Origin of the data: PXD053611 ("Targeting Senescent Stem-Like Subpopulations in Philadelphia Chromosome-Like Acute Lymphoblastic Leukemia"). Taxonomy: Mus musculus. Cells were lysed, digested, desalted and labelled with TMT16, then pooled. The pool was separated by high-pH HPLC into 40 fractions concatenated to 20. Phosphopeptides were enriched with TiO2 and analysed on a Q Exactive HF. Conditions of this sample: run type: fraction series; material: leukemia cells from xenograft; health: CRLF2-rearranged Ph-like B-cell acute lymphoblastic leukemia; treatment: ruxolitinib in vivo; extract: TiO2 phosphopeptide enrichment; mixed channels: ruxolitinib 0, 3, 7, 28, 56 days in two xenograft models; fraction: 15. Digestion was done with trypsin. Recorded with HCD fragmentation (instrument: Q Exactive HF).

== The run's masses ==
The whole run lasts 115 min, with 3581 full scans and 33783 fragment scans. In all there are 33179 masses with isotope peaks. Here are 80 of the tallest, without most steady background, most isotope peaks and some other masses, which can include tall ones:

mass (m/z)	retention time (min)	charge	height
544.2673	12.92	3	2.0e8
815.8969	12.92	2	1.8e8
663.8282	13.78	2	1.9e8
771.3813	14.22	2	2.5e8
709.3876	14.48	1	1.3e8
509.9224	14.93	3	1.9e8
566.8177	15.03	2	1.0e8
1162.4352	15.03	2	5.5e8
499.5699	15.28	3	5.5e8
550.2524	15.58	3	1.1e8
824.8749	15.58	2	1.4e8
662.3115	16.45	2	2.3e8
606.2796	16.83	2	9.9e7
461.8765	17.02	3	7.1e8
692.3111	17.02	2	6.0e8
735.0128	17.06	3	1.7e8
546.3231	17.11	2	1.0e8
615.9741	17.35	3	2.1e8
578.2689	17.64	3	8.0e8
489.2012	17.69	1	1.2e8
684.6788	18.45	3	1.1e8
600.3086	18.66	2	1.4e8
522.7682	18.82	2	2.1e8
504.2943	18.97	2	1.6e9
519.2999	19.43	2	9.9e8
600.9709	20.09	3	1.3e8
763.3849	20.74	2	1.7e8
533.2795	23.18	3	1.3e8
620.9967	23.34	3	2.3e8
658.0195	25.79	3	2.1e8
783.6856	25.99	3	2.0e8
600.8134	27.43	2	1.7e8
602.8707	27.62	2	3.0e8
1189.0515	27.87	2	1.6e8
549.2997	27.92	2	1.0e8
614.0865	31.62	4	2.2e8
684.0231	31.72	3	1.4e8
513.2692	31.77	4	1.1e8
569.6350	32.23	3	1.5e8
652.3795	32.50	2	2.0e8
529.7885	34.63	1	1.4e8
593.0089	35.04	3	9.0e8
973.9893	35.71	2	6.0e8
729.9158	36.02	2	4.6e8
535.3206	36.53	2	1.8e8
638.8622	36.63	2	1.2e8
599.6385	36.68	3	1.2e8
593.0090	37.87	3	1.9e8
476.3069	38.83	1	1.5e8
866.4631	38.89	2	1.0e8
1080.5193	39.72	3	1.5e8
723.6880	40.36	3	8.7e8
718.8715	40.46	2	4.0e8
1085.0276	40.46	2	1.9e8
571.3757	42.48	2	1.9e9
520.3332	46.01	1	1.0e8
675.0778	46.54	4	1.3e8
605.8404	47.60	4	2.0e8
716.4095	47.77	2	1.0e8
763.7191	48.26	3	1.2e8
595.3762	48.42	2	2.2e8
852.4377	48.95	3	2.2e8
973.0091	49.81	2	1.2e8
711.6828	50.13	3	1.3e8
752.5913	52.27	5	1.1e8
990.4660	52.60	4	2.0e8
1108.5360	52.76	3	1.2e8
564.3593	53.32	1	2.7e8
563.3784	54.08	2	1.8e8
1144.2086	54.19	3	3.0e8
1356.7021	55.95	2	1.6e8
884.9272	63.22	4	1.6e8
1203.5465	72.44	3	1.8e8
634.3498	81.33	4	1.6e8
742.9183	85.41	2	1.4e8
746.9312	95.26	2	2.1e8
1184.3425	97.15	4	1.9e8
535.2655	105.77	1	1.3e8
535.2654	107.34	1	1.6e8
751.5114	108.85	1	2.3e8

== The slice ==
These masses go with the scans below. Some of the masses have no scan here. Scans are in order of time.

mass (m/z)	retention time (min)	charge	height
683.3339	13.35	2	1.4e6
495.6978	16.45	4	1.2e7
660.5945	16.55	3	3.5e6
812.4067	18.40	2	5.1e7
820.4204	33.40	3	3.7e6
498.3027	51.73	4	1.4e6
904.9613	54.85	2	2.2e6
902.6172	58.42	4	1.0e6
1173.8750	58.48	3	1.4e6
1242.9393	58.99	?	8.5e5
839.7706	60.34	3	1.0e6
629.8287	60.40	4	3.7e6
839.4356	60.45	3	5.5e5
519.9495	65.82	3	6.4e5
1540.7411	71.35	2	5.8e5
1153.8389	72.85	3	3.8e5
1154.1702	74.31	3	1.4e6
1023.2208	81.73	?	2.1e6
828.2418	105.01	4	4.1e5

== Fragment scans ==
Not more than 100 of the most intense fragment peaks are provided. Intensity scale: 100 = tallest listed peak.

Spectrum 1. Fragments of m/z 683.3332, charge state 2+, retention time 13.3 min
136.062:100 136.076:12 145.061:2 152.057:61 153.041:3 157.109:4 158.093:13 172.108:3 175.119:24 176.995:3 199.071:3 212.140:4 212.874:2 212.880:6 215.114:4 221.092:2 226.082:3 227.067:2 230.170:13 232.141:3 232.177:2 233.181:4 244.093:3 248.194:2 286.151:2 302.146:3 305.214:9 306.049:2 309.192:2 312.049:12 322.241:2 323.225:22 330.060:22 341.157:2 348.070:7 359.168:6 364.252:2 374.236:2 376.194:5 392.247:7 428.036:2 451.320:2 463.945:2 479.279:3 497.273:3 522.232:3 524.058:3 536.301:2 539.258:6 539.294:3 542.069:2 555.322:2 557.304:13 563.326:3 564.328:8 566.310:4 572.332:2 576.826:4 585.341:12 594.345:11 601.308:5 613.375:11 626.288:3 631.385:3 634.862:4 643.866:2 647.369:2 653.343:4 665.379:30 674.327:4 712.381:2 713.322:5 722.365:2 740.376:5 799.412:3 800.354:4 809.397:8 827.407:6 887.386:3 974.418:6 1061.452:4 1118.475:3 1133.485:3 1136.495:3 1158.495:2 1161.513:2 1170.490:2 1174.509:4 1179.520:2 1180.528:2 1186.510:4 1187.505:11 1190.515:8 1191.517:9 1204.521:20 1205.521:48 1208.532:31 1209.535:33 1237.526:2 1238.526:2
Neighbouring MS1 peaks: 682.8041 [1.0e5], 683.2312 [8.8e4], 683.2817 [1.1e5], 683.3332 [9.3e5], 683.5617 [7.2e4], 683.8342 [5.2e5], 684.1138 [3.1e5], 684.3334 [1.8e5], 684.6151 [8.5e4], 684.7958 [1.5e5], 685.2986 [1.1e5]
Putative IDs:
1. (+304.21)-SSSSSSYGSGR: 99%
Annotation: 175.119 is y1 +R | 232.141 is y2 +G | 376.194 is y4 +GS | 539.258 is y5 +Y | 626.288 is y6 +S | 713.322 is y7 +S | 800.354 is y8 +S | 887.386 is y9 +S | 974.418 is y10 +S | 392.247 is b1 +(+304.21)-S | 479.279 is b2 +S | 566.310 is b3 +S | 653.343 is b4 +S | 740.376 is b5 +S | 827.407 is b6 +S | 157.109 is y1-H2O | 158.093 is y1-NH3 | 215.114 is y2-NH3 | 302.146 is y3-NH3 | 359.168 is y4-NH3 | 522.232 is y5-NH3 | 722.365 is b5-H2O | 809.397 is b6-H2O | 364.252 is a1 | 712.381 is a5 | 799.412 is a6 | 674.327 is parent-H2O++ | 136.076 is imm(Y) | 305.214 is intact tag

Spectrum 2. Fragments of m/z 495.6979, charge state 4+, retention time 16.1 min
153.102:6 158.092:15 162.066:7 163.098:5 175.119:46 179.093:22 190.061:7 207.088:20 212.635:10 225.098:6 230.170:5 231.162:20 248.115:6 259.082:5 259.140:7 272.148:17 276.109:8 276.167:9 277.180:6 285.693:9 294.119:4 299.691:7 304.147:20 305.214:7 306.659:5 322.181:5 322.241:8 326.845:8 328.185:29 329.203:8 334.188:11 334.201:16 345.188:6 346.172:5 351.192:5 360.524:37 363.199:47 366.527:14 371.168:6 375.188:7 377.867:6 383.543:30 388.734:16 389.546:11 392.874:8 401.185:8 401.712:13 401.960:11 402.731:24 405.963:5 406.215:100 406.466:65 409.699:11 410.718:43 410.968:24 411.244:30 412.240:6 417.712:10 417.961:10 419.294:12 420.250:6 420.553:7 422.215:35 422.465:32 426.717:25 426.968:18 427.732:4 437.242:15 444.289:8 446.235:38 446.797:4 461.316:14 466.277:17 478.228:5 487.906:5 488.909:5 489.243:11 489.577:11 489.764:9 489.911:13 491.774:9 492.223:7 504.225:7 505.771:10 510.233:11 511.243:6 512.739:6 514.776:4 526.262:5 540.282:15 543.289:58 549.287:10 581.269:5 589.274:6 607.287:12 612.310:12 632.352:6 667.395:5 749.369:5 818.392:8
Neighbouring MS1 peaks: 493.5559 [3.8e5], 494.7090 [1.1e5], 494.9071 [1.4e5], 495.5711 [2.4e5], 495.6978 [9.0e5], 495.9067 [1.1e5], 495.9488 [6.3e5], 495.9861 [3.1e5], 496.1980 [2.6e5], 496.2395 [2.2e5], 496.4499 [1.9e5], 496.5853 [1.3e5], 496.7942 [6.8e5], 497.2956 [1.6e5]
Putative IDs:
1. (+304.21)-RHS(+79.97)HS(+79.97)HS(+79.97)PM(+15.99)STR: 95%
Annotation: 175.119 is y1 +R | 276.167 is y2 +T | 363.199 is y3 +S | 510.233 is y4 +M(+15.99) | 607.287 is y5 +P | 304.147 is y5++ | 461.316 is b1 +(+304.21)-R | 231.162 is b1++ | 299.691 is b2++ +H | 158.092 is y1-NH3 | 259.140 is y2-NH3 | 345.188 is y3-H2O | 346.172 is y3-NH3 | 446.235 is y4-CH4SO | 492.223 is y4-H2O | 543.289 is y5-CH4SO | 589.274 is y5-H2O | 272.148 is y5-CH4SO++ | 667.395 is b3-H3PO4 | 334.201 is b3-H3PO4++ | 402.731 is b4-H3PO4++ | 305.214 is intact tag

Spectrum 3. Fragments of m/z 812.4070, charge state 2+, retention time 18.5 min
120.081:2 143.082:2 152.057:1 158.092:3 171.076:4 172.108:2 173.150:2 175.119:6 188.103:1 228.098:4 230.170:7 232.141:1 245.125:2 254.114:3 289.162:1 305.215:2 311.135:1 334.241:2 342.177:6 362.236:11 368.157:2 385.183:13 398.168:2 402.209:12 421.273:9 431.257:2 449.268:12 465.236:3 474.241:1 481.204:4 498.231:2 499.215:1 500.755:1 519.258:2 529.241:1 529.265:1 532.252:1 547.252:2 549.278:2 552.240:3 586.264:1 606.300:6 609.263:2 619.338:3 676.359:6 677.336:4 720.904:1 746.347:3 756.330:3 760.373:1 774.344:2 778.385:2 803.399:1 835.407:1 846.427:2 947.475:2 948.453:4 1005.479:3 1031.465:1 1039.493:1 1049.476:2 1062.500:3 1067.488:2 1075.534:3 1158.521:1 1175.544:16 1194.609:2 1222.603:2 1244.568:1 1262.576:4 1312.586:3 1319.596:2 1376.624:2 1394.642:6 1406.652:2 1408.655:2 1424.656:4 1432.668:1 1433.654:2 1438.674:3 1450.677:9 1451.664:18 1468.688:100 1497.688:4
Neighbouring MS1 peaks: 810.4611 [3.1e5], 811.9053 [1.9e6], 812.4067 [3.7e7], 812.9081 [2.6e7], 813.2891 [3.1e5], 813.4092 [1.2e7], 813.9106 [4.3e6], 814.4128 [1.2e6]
Putative IDs:
1. (+304.21)-GSP(+15.99)GGP(+15.99)GTAGFP(+15.99)GGR: 90%
Annotation: 175.119 is y1 +R | 232.141 is y2 +G | 289.162 is y3 +G | 402.209 is y4 +P(+15.99) | 549.278 is y5 +F | 606.300 is y6 +G | 677.336 is y7 +A | 778.385 is y8 +T | 835.407 is y9 +G | 948.453 is y10 +P(+15.99) | 1005.479 is y11 +G | 1062.500 is y12 +G | 1175.544 is y13 +P(+15.99) | 1262.576 is y14 +S | 362.236 is b1 +(+304.21)-G | 449.268 is b2 +S | 619.338 is b4 +P(+15.99)G | 676.359 is b5 +G | 846.427 is b7 +P(+15.99)G | 947.475 is b8 +T | 1075.534 is b10 +AG | 1222.603 is b11 +F | 158.092 is y1-NH3 | 385.183 is y4-NH3 | 532.252 is y5-NH3 | 760.373 is y8-H2O | 1158.521 is y13-NH3 | 1244.568 is y14-H2O | 431.257 is b2-H2O | 334.241 is a1 | 421.273 is a2 | 1194.609 is a11 | 803.399 is parent-H2O++ | 228.098 is int P(+15.99)GG | 398.168 is int P(+15.99)GGP(+15.99)G | 499.215 is int P(+15.99)GGP(+15.99)GT | 547.252 is int P(+15.99)GTAGF | 120.081 is imm(F) | 305.215 is intact tag

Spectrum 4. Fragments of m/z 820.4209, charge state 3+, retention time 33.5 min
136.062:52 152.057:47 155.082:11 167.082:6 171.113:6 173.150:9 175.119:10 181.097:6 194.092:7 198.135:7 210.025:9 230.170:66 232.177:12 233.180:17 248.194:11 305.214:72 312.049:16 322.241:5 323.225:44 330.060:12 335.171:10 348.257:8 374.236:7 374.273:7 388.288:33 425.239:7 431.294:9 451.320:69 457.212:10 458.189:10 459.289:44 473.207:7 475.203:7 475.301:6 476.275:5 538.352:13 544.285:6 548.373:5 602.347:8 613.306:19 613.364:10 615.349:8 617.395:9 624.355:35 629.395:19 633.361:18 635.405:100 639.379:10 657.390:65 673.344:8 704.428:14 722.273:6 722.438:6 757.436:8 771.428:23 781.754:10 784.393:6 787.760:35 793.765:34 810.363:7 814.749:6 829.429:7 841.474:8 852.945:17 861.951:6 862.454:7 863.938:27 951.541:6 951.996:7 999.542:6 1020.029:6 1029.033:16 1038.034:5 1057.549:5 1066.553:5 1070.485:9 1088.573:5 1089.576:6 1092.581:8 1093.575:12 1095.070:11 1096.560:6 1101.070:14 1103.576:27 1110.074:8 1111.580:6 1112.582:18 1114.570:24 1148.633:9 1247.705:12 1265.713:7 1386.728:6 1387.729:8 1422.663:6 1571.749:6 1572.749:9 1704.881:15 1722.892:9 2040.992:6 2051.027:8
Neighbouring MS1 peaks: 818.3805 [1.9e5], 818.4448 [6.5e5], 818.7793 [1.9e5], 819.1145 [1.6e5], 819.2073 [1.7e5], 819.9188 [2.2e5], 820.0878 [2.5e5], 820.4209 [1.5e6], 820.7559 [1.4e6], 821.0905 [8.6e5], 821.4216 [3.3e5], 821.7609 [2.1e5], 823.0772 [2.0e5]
Putative IDs:
1. (+304.21)-PGPTPSGT(+79.97)N(+0.98)VGSSGRSPSK(+304.21): 90%
Annotation: 451.320 is y1 +K(+304.21) | 538.352 is y2 +S | 635.405 is y3 +P | 722.438 is y4 +S | 1265.713 is y10 | 633.361 is y10++ | 459.289 is b2 +(+304.21)-PG | 657.390 is b4 +PT | 841.474 is b6 +PS | 617.395 is y3-H2O | 704.428 is y4-H2O | 1148.633 is y9-H2O | 1247.705 is y10-H2O | 624.355 is y10-H2O++ | 1704.881 is y15-H3PO4 | 852.945 is y15-H3PO4++ | 951.996 is y17-H3PO4++ | 639.379 is b4-H2O | 1096.560 is b9-H3PO4 | 863.938 is b16-H3PO4++ | 374.273 is a1 | 431.294 is a2 | 629.395 is a4 | 787.760 is parent-H3PO4+++ | 814.749 is parent-NH3+++ | 305.214 is intact tag

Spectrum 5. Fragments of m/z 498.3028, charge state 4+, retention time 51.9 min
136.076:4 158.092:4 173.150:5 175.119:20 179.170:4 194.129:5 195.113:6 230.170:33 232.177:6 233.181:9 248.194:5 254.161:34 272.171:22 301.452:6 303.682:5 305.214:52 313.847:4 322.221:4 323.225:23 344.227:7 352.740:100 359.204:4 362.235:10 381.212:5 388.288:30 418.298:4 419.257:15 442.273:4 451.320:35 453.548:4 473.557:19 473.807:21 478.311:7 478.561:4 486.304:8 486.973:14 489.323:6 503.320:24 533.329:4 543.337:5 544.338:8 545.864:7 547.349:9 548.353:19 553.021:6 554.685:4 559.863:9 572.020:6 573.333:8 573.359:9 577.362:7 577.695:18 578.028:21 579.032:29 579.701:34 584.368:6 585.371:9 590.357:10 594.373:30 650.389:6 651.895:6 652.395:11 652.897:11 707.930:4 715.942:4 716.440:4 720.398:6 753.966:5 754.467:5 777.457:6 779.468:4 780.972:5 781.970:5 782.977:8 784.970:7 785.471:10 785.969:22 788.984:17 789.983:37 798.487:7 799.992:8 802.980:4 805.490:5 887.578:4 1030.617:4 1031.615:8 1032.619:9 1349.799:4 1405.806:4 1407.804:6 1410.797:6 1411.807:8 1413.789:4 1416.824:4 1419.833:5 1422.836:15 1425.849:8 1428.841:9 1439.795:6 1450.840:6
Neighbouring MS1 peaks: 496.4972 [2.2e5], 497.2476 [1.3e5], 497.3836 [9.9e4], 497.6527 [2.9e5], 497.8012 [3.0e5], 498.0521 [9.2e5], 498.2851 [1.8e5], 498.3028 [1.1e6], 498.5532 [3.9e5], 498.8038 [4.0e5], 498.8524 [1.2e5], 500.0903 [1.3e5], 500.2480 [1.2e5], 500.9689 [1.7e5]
Putative IDs:
1. (+304.21)-GGPGK(+304.21)LS(+79.97)PRK(+304.21) with an M+1 precursor: 99%
Annotation: 451.320 is y1 +K(+304.21) | 352.740 is y3++ +PR | 785.969 is y8++ | 362.235 is b1 +(+304.21)-G | 419.257 is b2 +G | 573.333 is b4 +PG | 503.320 is b5++ +K(+304.21) | 559.863 is b6++ +L | 344.227 is y3-NH3++ | 777.457 is y8-NH3++ | 594.373 is b7-H3PO4++ | 473.557 is parent-H3PO4++++ | 305.214 is intact tag | 473.807 is parent-H3PO4++++ 13C

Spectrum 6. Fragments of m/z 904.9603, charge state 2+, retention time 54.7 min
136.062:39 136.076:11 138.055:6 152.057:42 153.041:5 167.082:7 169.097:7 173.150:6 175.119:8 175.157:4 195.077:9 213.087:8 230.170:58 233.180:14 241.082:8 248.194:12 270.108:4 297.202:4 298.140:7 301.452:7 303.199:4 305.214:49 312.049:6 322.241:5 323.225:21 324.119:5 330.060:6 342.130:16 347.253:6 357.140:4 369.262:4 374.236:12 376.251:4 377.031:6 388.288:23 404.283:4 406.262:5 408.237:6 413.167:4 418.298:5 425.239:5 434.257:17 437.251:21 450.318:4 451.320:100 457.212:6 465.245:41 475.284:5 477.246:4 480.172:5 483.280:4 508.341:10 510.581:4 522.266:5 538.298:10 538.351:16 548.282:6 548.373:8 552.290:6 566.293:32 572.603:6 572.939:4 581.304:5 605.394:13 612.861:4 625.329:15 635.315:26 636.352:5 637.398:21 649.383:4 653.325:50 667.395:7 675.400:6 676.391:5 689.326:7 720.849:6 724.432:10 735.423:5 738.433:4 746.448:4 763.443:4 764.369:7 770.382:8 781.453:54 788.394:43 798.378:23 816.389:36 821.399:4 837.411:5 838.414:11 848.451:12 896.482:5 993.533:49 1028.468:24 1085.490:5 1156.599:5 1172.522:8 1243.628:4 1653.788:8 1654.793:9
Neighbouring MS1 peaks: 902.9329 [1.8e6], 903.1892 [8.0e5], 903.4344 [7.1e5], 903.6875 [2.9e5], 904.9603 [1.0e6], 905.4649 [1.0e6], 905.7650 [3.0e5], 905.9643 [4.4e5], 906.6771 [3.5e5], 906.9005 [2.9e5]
Putative IDs:
1. (+304.21)-C(+57.02)TSYPDGSWK(+304.21): 99%
Annotation: 451.320 is y1 +K(+304.21) | 637.398 is y2 +W | 724.432 is y3 +S | 781.453 is y4 +G | 896.482 is y5 +D | 993.533 is y6 +P | 1156.599 is y7 +Y | 1243.628 is y8 +S | 465.245 is b1 +(+304.21)-C(+57.02) | 566.293 is b2 +T | 653.325 is b3 +S | 816.389 is b4 +Y | 1028.468 is b6 +PD | 1085.490 is b7 +G | 1172.522 is b8 +S | 763.443 is y4-H2O | 548.282 is b2-H2O | 635.315 is b3-H2O | 798.378 is b4-H2O | 437.251 is a1 | 538.298 is a2 | 625.329 is a3 | 788.394 is a4 | 213.087 is int PD | 270.108 is int PDG | 357.140 is int PDGS | 136.076 is imm(Y) | 305.214 is intact tag

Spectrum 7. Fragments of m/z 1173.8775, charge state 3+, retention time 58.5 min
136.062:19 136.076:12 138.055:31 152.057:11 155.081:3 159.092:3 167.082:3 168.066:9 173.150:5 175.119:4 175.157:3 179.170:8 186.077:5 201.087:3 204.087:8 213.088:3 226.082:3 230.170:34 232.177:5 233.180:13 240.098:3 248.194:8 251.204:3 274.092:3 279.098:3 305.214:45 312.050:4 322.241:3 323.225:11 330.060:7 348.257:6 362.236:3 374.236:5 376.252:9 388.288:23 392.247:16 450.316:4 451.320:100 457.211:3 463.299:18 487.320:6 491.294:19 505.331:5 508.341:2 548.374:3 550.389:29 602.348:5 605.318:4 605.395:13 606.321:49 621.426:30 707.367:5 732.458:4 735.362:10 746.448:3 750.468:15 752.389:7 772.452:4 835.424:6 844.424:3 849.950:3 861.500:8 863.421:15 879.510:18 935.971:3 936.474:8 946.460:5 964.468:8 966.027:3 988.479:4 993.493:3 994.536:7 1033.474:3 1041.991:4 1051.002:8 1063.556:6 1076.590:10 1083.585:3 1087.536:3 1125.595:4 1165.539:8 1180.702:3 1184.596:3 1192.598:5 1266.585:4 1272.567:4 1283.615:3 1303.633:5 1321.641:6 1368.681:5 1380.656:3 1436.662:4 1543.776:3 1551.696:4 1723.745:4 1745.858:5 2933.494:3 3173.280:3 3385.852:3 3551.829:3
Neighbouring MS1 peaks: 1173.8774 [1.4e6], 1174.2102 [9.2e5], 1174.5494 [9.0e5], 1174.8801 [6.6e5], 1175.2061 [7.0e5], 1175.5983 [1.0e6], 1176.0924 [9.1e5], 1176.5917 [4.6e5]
Putative IDs:
1. (+304.21)-WDEQTSNTK(+304.21)GDDDEES(+79.97)DEEAVK(+304.21): 99%
Annotation: 451.320 is y1 +K(+304.21) | 550.389 is y2 +V | 621.426 is y3 +A | 750.468 is y4 +E | 879.510 is y5 +E | 994.536 is y6 +D | 491.294 is b1 +(+304.21)-W | 606.321 is b2 +D | 735.362 is b3 +E | 863.421 is b4 +Q | 964.468 is b5 +T | 1165.539 is b7 +SN | 1266.585 is b8 +T | 849.950 is b9++ +K(+304.21) | 935.971 is b11++ +GD | 993.493 is b12++ +D | 1051.002 is b13++ +D | 732.458 is y4-H2O | 861.500 is y5-H2O | 1063.556 is y7-H3PO4 | 1192.598 is y8-H3PO4 | 1272.567 is y8-H2O | 1321.641 is y9-H3PO4 | 1436.662 is y10-H3PO4 | 1551.696 is y11-H3PO4 | 1723.745 is y13-H3PO4 | 946.460 is b5-H2O | 1041.991 is b13-H2O++ | 463.299 is a1 | 707.367 is a3 | 835.424 is a4 | 936.474 is a5 | 201.087 is int EA | 159.092 is imm(W) | 305.214 is intact tag

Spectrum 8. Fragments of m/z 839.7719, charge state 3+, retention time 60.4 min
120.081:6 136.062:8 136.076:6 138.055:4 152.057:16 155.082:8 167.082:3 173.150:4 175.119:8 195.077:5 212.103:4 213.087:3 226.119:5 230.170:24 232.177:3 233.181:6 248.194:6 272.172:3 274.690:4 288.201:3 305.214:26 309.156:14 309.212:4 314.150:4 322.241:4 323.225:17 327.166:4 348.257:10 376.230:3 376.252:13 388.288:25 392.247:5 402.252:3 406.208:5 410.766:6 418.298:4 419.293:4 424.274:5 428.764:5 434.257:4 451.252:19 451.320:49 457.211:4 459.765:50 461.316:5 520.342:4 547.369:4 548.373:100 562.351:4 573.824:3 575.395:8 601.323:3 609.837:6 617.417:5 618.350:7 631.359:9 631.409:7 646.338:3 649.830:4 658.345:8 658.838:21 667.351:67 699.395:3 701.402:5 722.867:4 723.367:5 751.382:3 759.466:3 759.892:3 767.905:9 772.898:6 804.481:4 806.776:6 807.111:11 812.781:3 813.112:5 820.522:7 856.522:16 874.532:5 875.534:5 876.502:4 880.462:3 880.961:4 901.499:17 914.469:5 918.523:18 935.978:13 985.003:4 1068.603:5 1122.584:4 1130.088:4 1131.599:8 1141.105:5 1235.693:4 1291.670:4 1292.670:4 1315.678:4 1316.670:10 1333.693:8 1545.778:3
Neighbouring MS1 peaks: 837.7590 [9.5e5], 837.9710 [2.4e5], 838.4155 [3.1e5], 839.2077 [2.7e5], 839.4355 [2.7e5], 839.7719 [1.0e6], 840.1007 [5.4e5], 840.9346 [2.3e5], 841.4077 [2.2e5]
Putative IDs:
1. (+304.21)-RRWDQTADQTPGAT(+79.97)PK(+304.21) with an M+1 precursor: 65%
2. (+304.21)-RRWDQTADQT(+79.97)PGATPK(+304.21) with an M+1 precursor: 30%
Localization is not certain.
Annotation (best match): 451.320 is y1 +K(+304.21) | 548.373 is y2 +P | 274.690 is y2++ | 461.316 is b1 +(+304.21)-R | 617.417 is b2 +R | 309.212 is b2++ | 402.252 is b3++ +W | 918.523 is b4 +D | 459.765 is b4++ | 609.837 is b7++ +QTA | 1333.693 is b8 +D | 667.351 is b8++ | 631.409 is y3-H3PO4 | 759.466 is y5-H3PO4 | 856.522 is y6-H3PO4 | 428.764 is y6-H3PO4++ | 901.499 is b4-NH3 | 451.252 is b4-NH3++ | 601.323 is b7-NH3++ | 1315.678 is b8-H2O | 1316.670 is b8-NH3 | 658.345 is b8-H2O++ | 658.838 is b8-NH3++ | 722.867 is b9-NH3++ | 1545.778 is b10-NH3 | 772.898 is b10-H2O++ | 935.978 is b14-H3PO4++ | 806.776 is parent-H3PO4+++ | 155.082 is int PG | 226.119 is int PGA | 309.156 is int QTP-H2O | 327.166 is int QTP | 305.214 is intact tag | 723.367 is b9-NH3++ 13C | 807.111 is parent-H3PO4+++ 13C

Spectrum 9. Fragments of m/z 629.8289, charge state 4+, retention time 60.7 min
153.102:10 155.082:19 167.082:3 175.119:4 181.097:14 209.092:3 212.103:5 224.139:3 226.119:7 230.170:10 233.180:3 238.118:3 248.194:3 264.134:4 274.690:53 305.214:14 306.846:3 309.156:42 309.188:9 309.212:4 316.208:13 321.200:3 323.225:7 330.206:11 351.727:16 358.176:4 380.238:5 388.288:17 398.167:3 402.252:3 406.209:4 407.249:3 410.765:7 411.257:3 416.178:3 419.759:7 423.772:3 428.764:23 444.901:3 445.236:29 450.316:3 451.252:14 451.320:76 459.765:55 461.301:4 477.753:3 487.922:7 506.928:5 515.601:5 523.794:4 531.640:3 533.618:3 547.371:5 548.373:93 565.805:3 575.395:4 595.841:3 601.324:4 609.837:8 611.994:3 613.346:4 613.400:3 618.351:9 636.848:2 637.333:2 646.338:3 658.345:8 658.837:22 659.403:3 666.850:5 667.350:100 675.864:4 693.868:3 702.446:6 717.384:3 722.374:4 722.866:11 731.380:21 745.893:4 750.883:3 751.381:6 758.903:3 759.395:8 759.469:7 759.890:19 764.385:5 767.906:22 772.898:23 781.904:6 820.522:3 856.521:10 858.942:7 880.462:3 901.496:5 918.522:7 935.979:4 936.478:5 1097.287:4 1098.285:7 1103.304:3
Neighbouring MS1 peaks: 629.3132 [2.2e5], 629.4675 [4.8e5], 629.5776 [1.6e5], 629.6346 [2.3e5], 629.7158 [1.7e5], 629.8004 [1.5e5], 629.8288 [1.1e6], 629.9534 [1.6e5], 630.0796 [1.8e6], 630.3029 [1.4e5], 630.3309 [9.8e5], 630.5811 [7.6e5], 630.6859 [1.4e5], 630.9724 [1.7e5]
Putative IDs:
1. (+304.21)-RRWDQTADQTPGAT(+79.97)PK(+304.21): 99%
Annotation: 451.320 is y1 +K(+304.21) | 548.373 is y2 +P | 274.690 is y2++ | 477.753 is y6++ | 309.212 is b2++ +(+304.21)-RR | 402.252 is b3++ +W | 918.522 is b4 +D | 459.765 is b4++ | 306.846 is b4+++ | 523.794 is b5++ +Q | 609.837 is b7++ +TA | 667.350 is b8++ +D | 445.236 is b8+++ | 731.380 is b9++ +Q | 487.922 is b9+++ | 781.904 is b10++ +T | 858.942 is b12++ +PG | 316.208 is y3-H3PO4++ | 702.446 is y4-H3PO4 | 351.727 is y4-H3PO4++ | 759.469 is y5-H3PO4 | 380.238 is y5-H3PO4++ | 856.521 is y6-H3PO4 | 428.764 is y6-H3PO4++ | 901.496 is b4-NH3 | 451.252 is b4-NH3++ | 565.805 is b6-NH3++ | 601.324 is b7-NH3++ | 658.345 is b8-H2O++ | 658.837 is b8-NH3++ | 722.374 is b9-H2O++ | 722.866 is b9-NH3++ | 772.898 is b10-H2O++ | 935.979 is b14-H3PO4++ | 155.082 is int PG | 226.119 is int PGA | 416.178 is int DQTA | 305.214 is intact tag | 936.478 is b14-H3PO4++ 13C

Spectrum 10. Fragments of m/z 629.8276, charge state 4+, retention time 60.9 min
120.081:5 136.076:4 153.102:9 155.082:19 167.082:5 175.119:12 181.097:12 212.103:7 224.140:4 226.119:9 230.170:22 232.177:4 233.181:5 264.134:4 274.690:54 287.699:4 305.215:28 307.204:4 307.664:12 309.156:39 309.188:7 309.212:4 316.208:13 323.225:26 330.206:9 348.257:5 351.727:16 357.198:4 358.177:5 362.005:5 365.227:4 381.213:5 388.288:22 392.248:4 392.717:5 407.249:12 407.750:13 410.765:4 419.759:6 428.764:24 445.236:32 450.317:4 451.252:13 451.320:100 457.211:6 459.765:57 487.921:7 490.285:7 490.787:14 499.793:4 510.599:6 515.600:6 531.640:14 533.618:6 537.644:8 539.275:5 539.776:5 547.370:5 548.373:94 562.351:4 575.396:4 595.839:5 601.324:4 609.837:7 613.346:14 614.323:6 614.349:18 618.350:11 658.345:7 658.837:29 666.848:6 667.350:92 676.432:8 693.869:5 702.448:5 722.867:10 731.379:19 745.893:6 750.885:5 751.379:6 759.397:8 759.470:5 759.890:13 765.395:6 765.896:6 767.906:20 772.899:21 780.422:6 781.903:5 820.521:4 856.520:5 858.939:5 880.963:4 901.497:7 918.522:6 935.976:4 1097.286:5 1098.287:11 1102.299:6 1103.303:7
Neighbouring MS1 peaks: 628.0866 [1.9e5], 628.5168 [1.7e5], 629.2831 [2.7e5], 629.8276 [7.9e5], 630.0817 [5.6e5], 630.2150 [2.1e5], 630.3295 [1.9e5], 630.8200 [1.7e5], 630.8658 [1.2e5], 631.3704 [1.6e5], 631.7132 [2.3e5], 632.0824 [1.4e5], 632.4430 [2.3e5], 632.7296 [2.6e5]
The same precursor as scan 9 and at about the same time. Shared peaks include scan 9's b8+++, b9++, b9+++, b10++, b12++, y1, y2 and y2++.
Putative IDs:
1. (+304.21)-RRWDQTADQTPGAT(+79.97)PK(+304.21): 99%
Annotation: 451.320 is y1 +K(+304.21) | 548.373 is y2 +P | 274.690 is y2++ | 309.212 is b2++ +(+304.21)-RR | 918.522 is b4 +WD | 459.765 is b4++ | 609.837 is b7++ +QTA | 667.350 is b8++ +D | 445.236 is b8+++ | 731.379 is b9++ +Q | 487.921 is b9+++ | 781.903 is b10++ +T | 858.939 is b12++ +PG | 316.208 is y3-H3PO4++ | 702.448 is y4-H3PO4 | 351.727 is y4-H3PO4++ | 759.470 is y5-H3PO4 | 856.520 is y6-H3PO4 | 428.764 is y6-H3PO4++ | 901.497 is b4-NH3 | 451.252 is b4-NH3++ | 601.324 is b7-NH3++ | 658.345 is b8-H2O++ | 658.837 is b8-NH3++ | 722.867 is b9-NH3++ | 772.899 is b10-H2O++ | 935.976 is b14-H3PO4++ | 155.082 is int PG | 226.119 is int PGA | 305.215 is intact tag

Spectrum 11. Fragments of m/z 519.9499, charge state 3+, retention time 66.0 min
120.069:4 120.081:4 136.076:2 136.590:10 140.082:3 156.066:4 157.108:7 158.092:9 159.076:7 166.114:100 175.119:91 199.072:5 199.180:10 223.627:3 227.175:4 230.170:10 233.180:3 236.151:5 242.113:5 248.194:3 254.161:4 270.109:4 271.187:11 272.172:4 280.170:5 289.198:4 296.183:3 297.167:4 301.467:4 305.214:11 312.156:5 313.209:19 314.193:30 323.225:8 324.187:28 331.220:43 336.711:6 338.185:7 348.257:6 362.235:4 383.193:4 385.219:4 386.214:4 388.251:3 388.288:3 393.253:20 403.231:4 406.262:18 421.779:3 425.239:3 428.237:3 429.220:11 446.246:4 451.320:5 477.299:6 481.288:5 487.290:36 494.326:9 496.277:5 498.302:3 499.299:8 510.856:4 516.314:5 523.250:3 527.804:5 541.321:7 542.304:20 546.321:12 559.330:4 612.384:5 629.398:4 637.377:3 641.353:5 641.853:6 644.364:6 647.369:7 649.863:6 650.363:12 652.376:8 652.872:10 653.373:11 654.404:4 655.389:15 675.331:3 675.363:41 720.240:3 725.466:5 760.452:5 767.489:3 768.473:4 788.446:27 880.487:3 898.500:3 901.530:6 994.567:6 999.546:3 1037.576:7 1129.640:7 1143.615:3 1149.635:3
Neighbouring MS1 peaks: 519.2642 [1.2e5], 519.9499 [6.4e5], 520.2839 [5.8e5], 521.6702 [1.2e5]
Putative IDs:
1. (+304.21)-TAS(+79.97)ELLLDRR: 99%
Annotation: 175.119 is y1 +R | 331.220 is y2 +R | 166.114 is y2++ | 446.246 is y3 +D | 223.627 is y3++ | 559.330 is y4 +L | 280.170 is y4++ | 336.711 is y5++ +L | 393.253 is y6++ +L | 406.262 is b1 +(+304.21)-T | 477.299 is b2 +A | 157.108 is y1-H2O | 158.092 is y1-NH3 | 313.209 is y2-H2O | 314.193 is y2-NH3 | 428.237 is y3-H2O | 429.220 is y3-NH3 | 541.321 is y4-H2O | 542.304 is y4-NH3 | 654.404 is y5-H2O | 655.389 is y5-NH3 | 767.489 is y6-H2O | 768.473 is y6-NH3 | 527.804 is y9-H3PO4++ | 546.321 is b3-H3PO4 | 675.363 is b4-H3PO4 | 788.446 is b5-H3PO4 | 901.530 is b6-H3PO4 | 1129.640 is b8-H3PO4 | 487.290 is parent-H3PO4+++ | 199.180 is int LL-CO | 227.175 is int LL | 385.219 is int LDR | 498.302 is int LLDR | 305.214 is intact tag

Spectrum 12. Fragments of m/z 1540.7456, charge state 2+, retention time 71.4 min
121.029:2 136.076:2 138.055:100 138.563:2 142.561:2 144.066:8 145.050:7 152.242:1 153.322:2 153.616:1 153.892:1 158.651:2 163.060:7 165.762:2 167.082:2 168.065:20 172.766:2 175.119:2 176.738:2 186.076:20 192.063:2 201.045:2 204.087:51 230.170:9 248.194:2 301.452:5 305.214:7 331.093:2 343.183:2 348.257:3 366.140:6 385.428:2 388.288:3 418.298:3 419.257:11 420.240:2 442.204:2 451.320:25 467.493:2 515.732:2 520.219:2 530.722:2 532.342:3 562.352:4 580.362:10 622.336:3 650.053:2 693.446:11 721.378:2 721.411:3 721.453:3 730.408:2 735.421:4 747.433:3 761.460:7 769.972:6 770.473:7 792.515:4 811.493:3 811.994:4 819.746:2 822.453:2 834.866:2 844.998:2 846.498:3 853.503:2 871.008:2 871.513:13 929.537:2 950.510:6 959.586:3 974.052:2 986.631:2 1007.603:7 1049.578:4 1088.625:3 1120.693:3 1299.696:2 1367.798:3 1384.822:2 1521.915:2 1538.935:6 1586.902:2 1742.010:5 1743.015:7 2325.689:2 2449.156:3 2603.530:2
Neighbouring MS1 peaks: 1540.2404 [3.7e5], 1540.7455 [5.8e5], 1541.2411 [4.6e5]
Putative IDs:
1. (+304.21)-N(+1540.53)ISQVLEK(+304.21) with an M+1 precursor: 90%
Annotation: 451.320 is y1 +K(+304.21) | 580.362 is y2 +E | 693.446 is y3 +L | 792.515 is y4 +V | 1007.603 is y6 +SQ | 1120.693 is y7 +I | 419.257 is b1 +(+304.21)-N | 532.342 is b2 +I | 747.433 is b4 +SQ | 846.498 is b5 +V | 959.586 is b6 +L | 1088.625 is b7 +E | 562.352 is y2-H2O | 730.408 is b4-NH3 | 138.055 is HexNAc fragment oxonium | 144.066 is HexNAc fragment oxonium | 168.065 is HexNAc-2H2O oxonium | 186.076 is HexNAc-H2O oxonium | 204.087 is HexNAc oxonium | 366.140 is HexHexNAc oxonium | 769.972 is Y0++ | 871.513 is Y1++ | 1538.935 is Y0 | 1742.010 is Y1 | 305.214 is intact tag | 770.473 is Y0++ 13C | 1743.015 is Y1 13C

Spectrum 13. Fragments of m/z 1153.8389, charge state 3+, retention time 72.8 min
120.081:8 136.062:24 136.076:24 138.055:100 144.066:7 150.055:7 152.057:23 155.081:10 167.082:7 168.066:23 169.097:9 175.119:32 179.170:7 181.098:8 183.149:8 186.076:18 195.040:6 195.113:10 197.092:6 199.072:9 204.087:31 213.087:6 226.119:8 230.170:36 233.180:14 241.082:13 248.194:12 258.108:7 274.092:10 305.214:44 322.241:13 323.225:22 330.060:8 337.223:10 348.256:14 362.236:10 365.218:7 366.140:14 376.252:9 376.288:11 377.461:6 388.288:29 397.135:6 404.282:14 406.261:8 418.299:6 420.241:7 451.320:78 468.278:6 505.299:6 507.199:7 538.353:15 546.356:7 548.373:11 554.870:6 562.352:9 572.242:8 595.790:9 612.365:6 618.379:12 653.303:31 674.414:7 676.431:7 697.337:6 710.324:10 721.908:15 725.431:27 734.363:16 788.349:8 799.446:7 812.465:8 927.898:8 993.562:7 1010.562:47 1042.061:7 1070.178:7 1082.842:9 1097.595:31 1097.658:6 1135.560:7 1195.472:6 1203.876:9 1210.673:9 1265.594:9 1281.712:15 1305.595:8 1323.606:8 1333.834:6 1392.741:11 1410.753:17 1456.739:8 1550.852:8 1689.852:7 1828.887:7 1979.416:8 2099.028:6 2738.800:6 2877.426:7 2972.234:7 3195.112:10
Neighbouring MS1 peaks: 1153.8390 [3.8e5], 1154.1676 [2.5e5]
Putative IDs:
1. (+304.21)-GQEDS(+79.97)SRGSDNSSY(+79.97)DEALSPTSPGPLSVR: 20%
2. (+304.21)-GQEDSS(+79.97)RGSDNSSY(+79.97)DEALSPTSPGPLSVR: 10%
3. (+304.21)-GQEDSSRGS(+79.97)DNSSY(+79.97)DEALSPTSPGPLSVR: 10%
4. (+304.21)-GQEDS(+79.97)SRGSDNSS(+79.97)YDEALSPTSPGPLSVR: 10%
5. none of these: 50%
Localization is not certain.
Annotation (best match): 175.119 is y1 +R | 725.431 is y7 | 812.465 is y8 +S | 1010.562 is y10 +PT | 1097.595 is y11 +S | 1210.673 is y12 +L | 1281.712 is y13 +A | 1410.753 is y14 +E | 362.236 is b1 +(+304.21)-G | 734.363 is b4 +QED | 1392.741 is y14-H2O | 595.790 is b9-H3PO4++ | 1305.595 is b10-H3PO4 | 653.303 is b10-H3PO4++ | 710.324 is b11-H3PO4++ | 365.218 is int PGPL | 136.076 is imm(Y) | 305.214 is intact tag

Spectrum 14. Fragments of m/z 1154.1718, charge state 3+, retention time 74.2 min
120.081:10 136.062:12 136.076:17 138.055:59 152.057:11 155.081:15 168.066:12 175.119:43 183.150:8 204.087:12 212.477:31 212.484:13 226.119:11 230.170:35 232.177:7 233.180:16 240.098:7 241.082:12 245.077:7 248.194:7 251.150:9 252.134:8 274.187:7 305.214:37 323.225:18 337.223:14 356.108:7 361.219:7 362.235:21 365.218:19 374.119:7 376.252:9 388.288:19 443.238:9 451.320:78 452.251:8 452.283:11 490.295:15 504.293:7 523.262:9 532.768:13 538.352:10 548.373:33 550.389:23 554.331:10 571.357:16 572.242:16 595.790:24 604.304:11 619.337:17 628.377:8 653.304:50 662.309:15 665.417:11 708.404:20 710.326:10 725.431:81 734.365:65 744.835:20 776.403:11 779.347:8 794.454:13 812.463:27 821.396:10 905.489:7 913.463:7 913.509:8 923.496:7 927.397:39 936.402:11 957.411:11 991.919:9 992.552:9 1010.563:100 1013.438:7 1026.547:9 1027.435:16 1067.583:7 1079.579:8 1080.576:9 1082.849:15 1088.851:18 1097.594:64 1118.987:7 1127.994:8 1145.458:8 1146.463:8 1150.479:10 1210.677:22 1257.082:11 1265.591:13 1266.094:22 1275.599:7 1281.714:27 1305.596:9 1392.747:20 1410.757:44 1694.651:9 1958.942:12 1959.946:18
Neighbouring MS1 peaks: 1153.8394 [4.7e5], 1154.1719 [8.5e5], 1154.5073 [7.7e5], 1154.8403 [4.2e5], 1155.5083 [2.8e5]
Putative IDs:
1. (+304.21)-GQEDSSRGS(+79.97)DNS(+79.97)SYDEALSPTSPGPLSVR with an M+1 precursor: 40%
2. (+304.21)-GQEDSSRGS(+79.97)DNSS(+79.97)YDEALSPTSPGPLSVR with an M+1 precursor: 35%
3. (+304.21)-GQEDSSRGS(+79.97)DNSSY(+79.97)DEALSPTSPGPLSVR with an M+1 precursor: 15%
Localization is not certain.
Annotation (best match): 175.119 is y1 +R | 274.187 is y2 +V | 361.219 is y3 +S | 571.357 is y5 +PL | 628.377 is y6 +G | 725.431 is y7 +P | 812.463 is y8 +S | 913.509 is y9 +T | 1010.563 is y10 +P | 1097.594 is y11 +S | 1210.677 is y12 +L | 1281.714 is y13 +A | 1410.757 is y14 +E | 362.235 is b1 +(+304.21)-G | 490.295 is b2 +Q | 619.337 is b3 +E | 734.365 is b4 +D | 821.396 is b5 +S | 532.768 is b7++ +SR | 554.331 is y5-NH3 | 708.404 is y7-NH3 | 794.454 is y8-H2O | 992.552 is y10-H2O | 1079.579 is y11-H2O | 1080.576 is y11-NH3 | 1392.747 is y14-H2O | 1958.942 is y19-H3PO4 | 595.790 is b9-H3PO4++ | 1305.596 is b10-H3PO4 | 653.304 is b10-H3PO4++ | 710.326 is b11-H3PO4++ | 155.081 is int PG | 245.077 is int ED | 252.134 is int PGP | 365.218 is int PGPL | 452.251 is int PGPLS | 136.076 is imm(Y) | 305.214 is intact tag | 1959.946 is y19-H3PO4 13C

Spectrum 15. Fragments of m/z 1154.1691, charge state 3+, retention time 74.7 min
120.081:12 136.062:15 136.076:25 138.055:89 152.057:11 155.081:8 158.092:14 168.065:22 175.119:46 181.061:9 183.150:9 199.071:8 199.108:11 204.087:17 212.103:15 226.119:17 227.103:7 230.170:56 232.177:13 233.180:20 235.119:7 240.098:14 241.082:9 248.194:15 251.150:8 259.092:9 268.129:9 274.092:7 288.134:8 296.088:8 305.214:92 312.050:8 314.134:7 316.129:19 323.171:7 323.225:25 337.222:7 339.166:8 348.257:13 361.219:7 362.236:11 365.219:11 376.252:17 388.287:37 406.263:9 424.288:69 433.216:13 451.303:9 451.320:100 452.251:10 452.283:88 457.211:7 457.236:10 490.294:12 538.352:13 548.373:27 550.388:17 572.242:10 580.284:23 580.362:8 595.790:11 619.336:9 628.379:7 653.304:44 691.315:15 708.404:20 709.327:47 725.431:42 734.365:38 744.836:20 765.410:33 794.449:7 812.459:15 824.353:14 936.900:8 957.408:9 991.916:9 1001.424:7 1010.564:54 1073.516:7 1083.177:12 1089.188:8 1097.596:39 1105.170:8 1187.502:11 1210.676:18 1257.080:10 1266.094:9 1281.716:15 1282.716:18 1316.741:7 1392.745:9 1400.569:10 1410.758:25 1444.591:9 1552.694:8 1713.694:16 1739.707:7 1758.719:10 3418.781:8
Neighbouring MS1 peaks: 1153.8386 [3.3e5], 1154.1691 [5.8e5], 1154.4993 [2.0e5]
Putative IDs:
1. (+304.21)-GQEDS(+79.97)SRGSDNSSY(+79.97)DEALSPTSPGPLSVR with an M+1 precursor: 15%
2. (+304.21)-GQEDSSRGS(+79.97)DNSSY(+79.97)DEALSPTSPGPLSVR with an M+1 precursor: 10%
3. (+304.21)-GQEDSS(+79.97)RGSDNSSY(+79.97)DEALSPTSPGPLSVR with an M+1 precursor: 10%
4. (+304.21)-GQEDSSRGS(+79.97)DNSS(+79.97)YDEALSPTSPGPLSVR with an M+1 precursor: 10%
5. none of these: 55%
Localization is not certain.
Annotation (best match): 175.119 is y1 +R | 361.219 is y3 +SV | 628.379 is y6 +GPL | 725.431 is y7 +P | 812.459 is y8 +S | 1010.564 is y10 +PT | 1097.596 is y11 +S | 1210.676 is y12 +L | 1281.716 is y13 +A | 1410.758 is y14 +E | 362.236 is b1 +(+304.21)-G | 490.294 is b2 +Q | 619.336 is b3 +E | 734.365 is b4 +D | 158.092 is y1-NH3 | 708.404 is y7-NH3 | 794.449 is y8-H2O | 1392.745 is y14-H2O | 595.790 is b9-H3PO4++ | 653.304 is b10-H3PO4++ | 339.166 is int SPGP | 365.219 is int PGPL | 452.251 is int PGPLS | 136.076 is imm(Y) | 305.214 is intact tag | 1282.716 is y13 13C

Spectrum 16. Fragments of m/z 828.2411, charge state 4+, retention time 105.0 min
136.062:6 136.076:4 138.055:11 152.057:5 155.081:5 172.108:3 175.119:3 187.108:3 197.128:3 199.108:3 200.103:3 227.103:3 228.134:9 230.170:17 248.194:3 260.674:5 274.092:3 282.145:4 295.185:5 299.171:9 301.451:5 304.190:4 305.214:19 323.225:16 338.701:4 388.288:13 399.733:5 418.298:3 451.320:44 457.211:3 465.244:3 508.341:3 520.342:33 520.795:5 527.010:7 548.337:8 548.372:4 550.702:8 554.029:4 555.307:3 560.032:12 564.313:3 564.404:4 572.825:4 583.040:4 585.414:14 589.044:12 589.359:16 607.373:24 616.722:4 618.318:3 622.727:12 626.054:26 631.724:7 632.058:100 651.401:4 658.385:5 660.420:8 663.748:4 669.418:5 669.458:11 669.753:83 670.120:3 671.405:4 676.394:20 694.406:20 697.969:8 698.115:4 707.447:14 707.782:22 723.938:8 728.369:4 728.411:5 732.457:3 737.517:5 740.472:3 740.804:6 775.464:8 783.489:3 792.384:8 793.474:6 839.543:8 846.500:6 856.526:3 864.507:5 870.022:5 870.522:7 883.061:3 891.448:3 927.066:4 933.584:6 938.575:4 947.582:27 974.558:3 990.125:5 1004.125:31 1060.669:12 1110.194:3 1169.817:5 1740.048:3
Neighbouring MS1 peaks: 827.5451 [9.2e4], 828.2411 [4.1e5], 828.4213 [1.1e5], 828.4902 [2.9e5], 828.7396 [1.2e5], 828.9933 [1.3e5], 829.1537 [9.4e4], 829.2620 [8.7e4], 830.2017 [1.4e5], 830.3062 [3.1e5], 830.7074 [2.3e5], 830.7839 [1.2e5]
Putative IDs:
1. (+304.21)-K(+304.21)K(+304.21)PAGPSVSELIVQAVSSS(+79.97)K(+304.21) with an M+1 precursor: 99%
Annotation: 451.320 is y1 +K(+304.21) | 618.318 is y2 +S(+79.97) | 792.384 is y4 +SS | 891.448 is y5 +V | 737.517 is b1 +(+304.21)-K(+304.21) | 1169.817 is b2 +K(+304.21) | 585.414 is b2++ | 669.458 is b4++ +PA | 697.969 is b5++ +G | 527.010 is b7+++ +PS | 839.543 is b8++ +V | 560.032 is b8+++ | 883.061 is b9++ +S | 589.044 is b9+++ | 947.582 is b10++ +E | 632.058 is b10+++ | 1004.125 is b11++ +L | 669.753 is b11+++ | 1060.669 is b12++ +I | 707.447 is b12+++ | 1110.194 is b13++ +V | 740.472 is b13+++ | 520.342 is y2-H3PO4 | 260.674 is y2-H3PO4++ | 607.373 is y3-H3PO4 | 304.190 is y3-H3PO4++ | 694.406 is y4-H3PO4 | 793.474 is y5-H3PO4 | 864.507 is y6-H3PO4 | 938.575 is b10-H2O++ | 155.081 is int GP | 172.108 is int QA-CO | 187.108 is int SV | 200.103 is int QA | 228.134 is int VQ | 299.171 is int VQA | 305.214 is intact tag | 707.782 is b12+++ 13C | 740.804 is b13+++ 13C

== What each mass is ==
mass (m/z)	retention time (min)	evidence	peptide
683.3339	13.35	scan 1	(+304.21)-SSSSSSYGSGR
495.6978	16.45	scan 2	(+304.21)-RHS(+79.97)HS(+79.97)HS(+79.97)PM(+15.99)STR
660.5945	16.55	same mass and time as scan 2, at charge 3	(+304.21)-RHS(+79.97)HS(+79.97)HS(+79.97)PM(+15.99)STR
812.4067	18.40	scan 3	(+304.21)-GSP(+15.99)GGP(+15.99)GTAGFP(+15.99)GGR
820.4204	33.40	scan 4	(+304.21)-PGPTPSGT(+79.97)N(+0.98)VGSSGRSPSK(+304.21)
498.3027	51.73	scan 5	(+304.21)-GGPGK(+304.21)LS(+79.97)PRK(+304.21) with an M+1 precursor
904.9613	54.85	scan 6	(+304.21)-C(+57.02)TSYPDGSWK(+304.21)
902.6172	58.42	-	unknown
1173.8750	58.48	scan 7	(+304.21)-WDEQTSNTK(+304.21)GDDDEES(+79.97)DEEAVK(+304.21)
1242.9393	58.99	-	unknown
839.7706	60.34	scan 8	(+304.21)-RRWDQTADQTPGAT(+79.97)PK(+304.21) with an M+1 precursor (site uncertain)
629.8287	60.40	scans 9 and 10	(+304.21)-RRWDQTADQTPGAT(+79.97)PK(+304.21)
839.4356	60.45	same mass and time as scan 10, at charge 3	(+304.21)-RRWDQTADQTPGAT(+79.97)PK(+304.21)
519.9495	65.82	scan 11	(+304.21)-TAS(+79.97)ELLLDRR
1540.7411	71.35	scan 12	(+304.21)-N(+1540.53)ISQVLEK(+304.21) with an M+1 precursor
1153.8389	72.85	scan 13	(+304.21)-GQEDS(+79.97)SRGSDNSSY(+79.97)DEALSPTSPGPLSVR (only a guess)
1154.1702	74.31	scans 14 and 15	(+304.21)-GQEDSSRGS(+79.97)DNS(+79.97)SYDEALSPTSPGPLSVR with an M+1 precursor (site uncertain)
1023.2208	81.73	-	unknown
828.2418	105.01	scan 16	(+304.21)-K(+304.21)K(+304.21)PAGPSVSELIVQAVSSS(+79.97)K(+304.21) with an M+1 precursor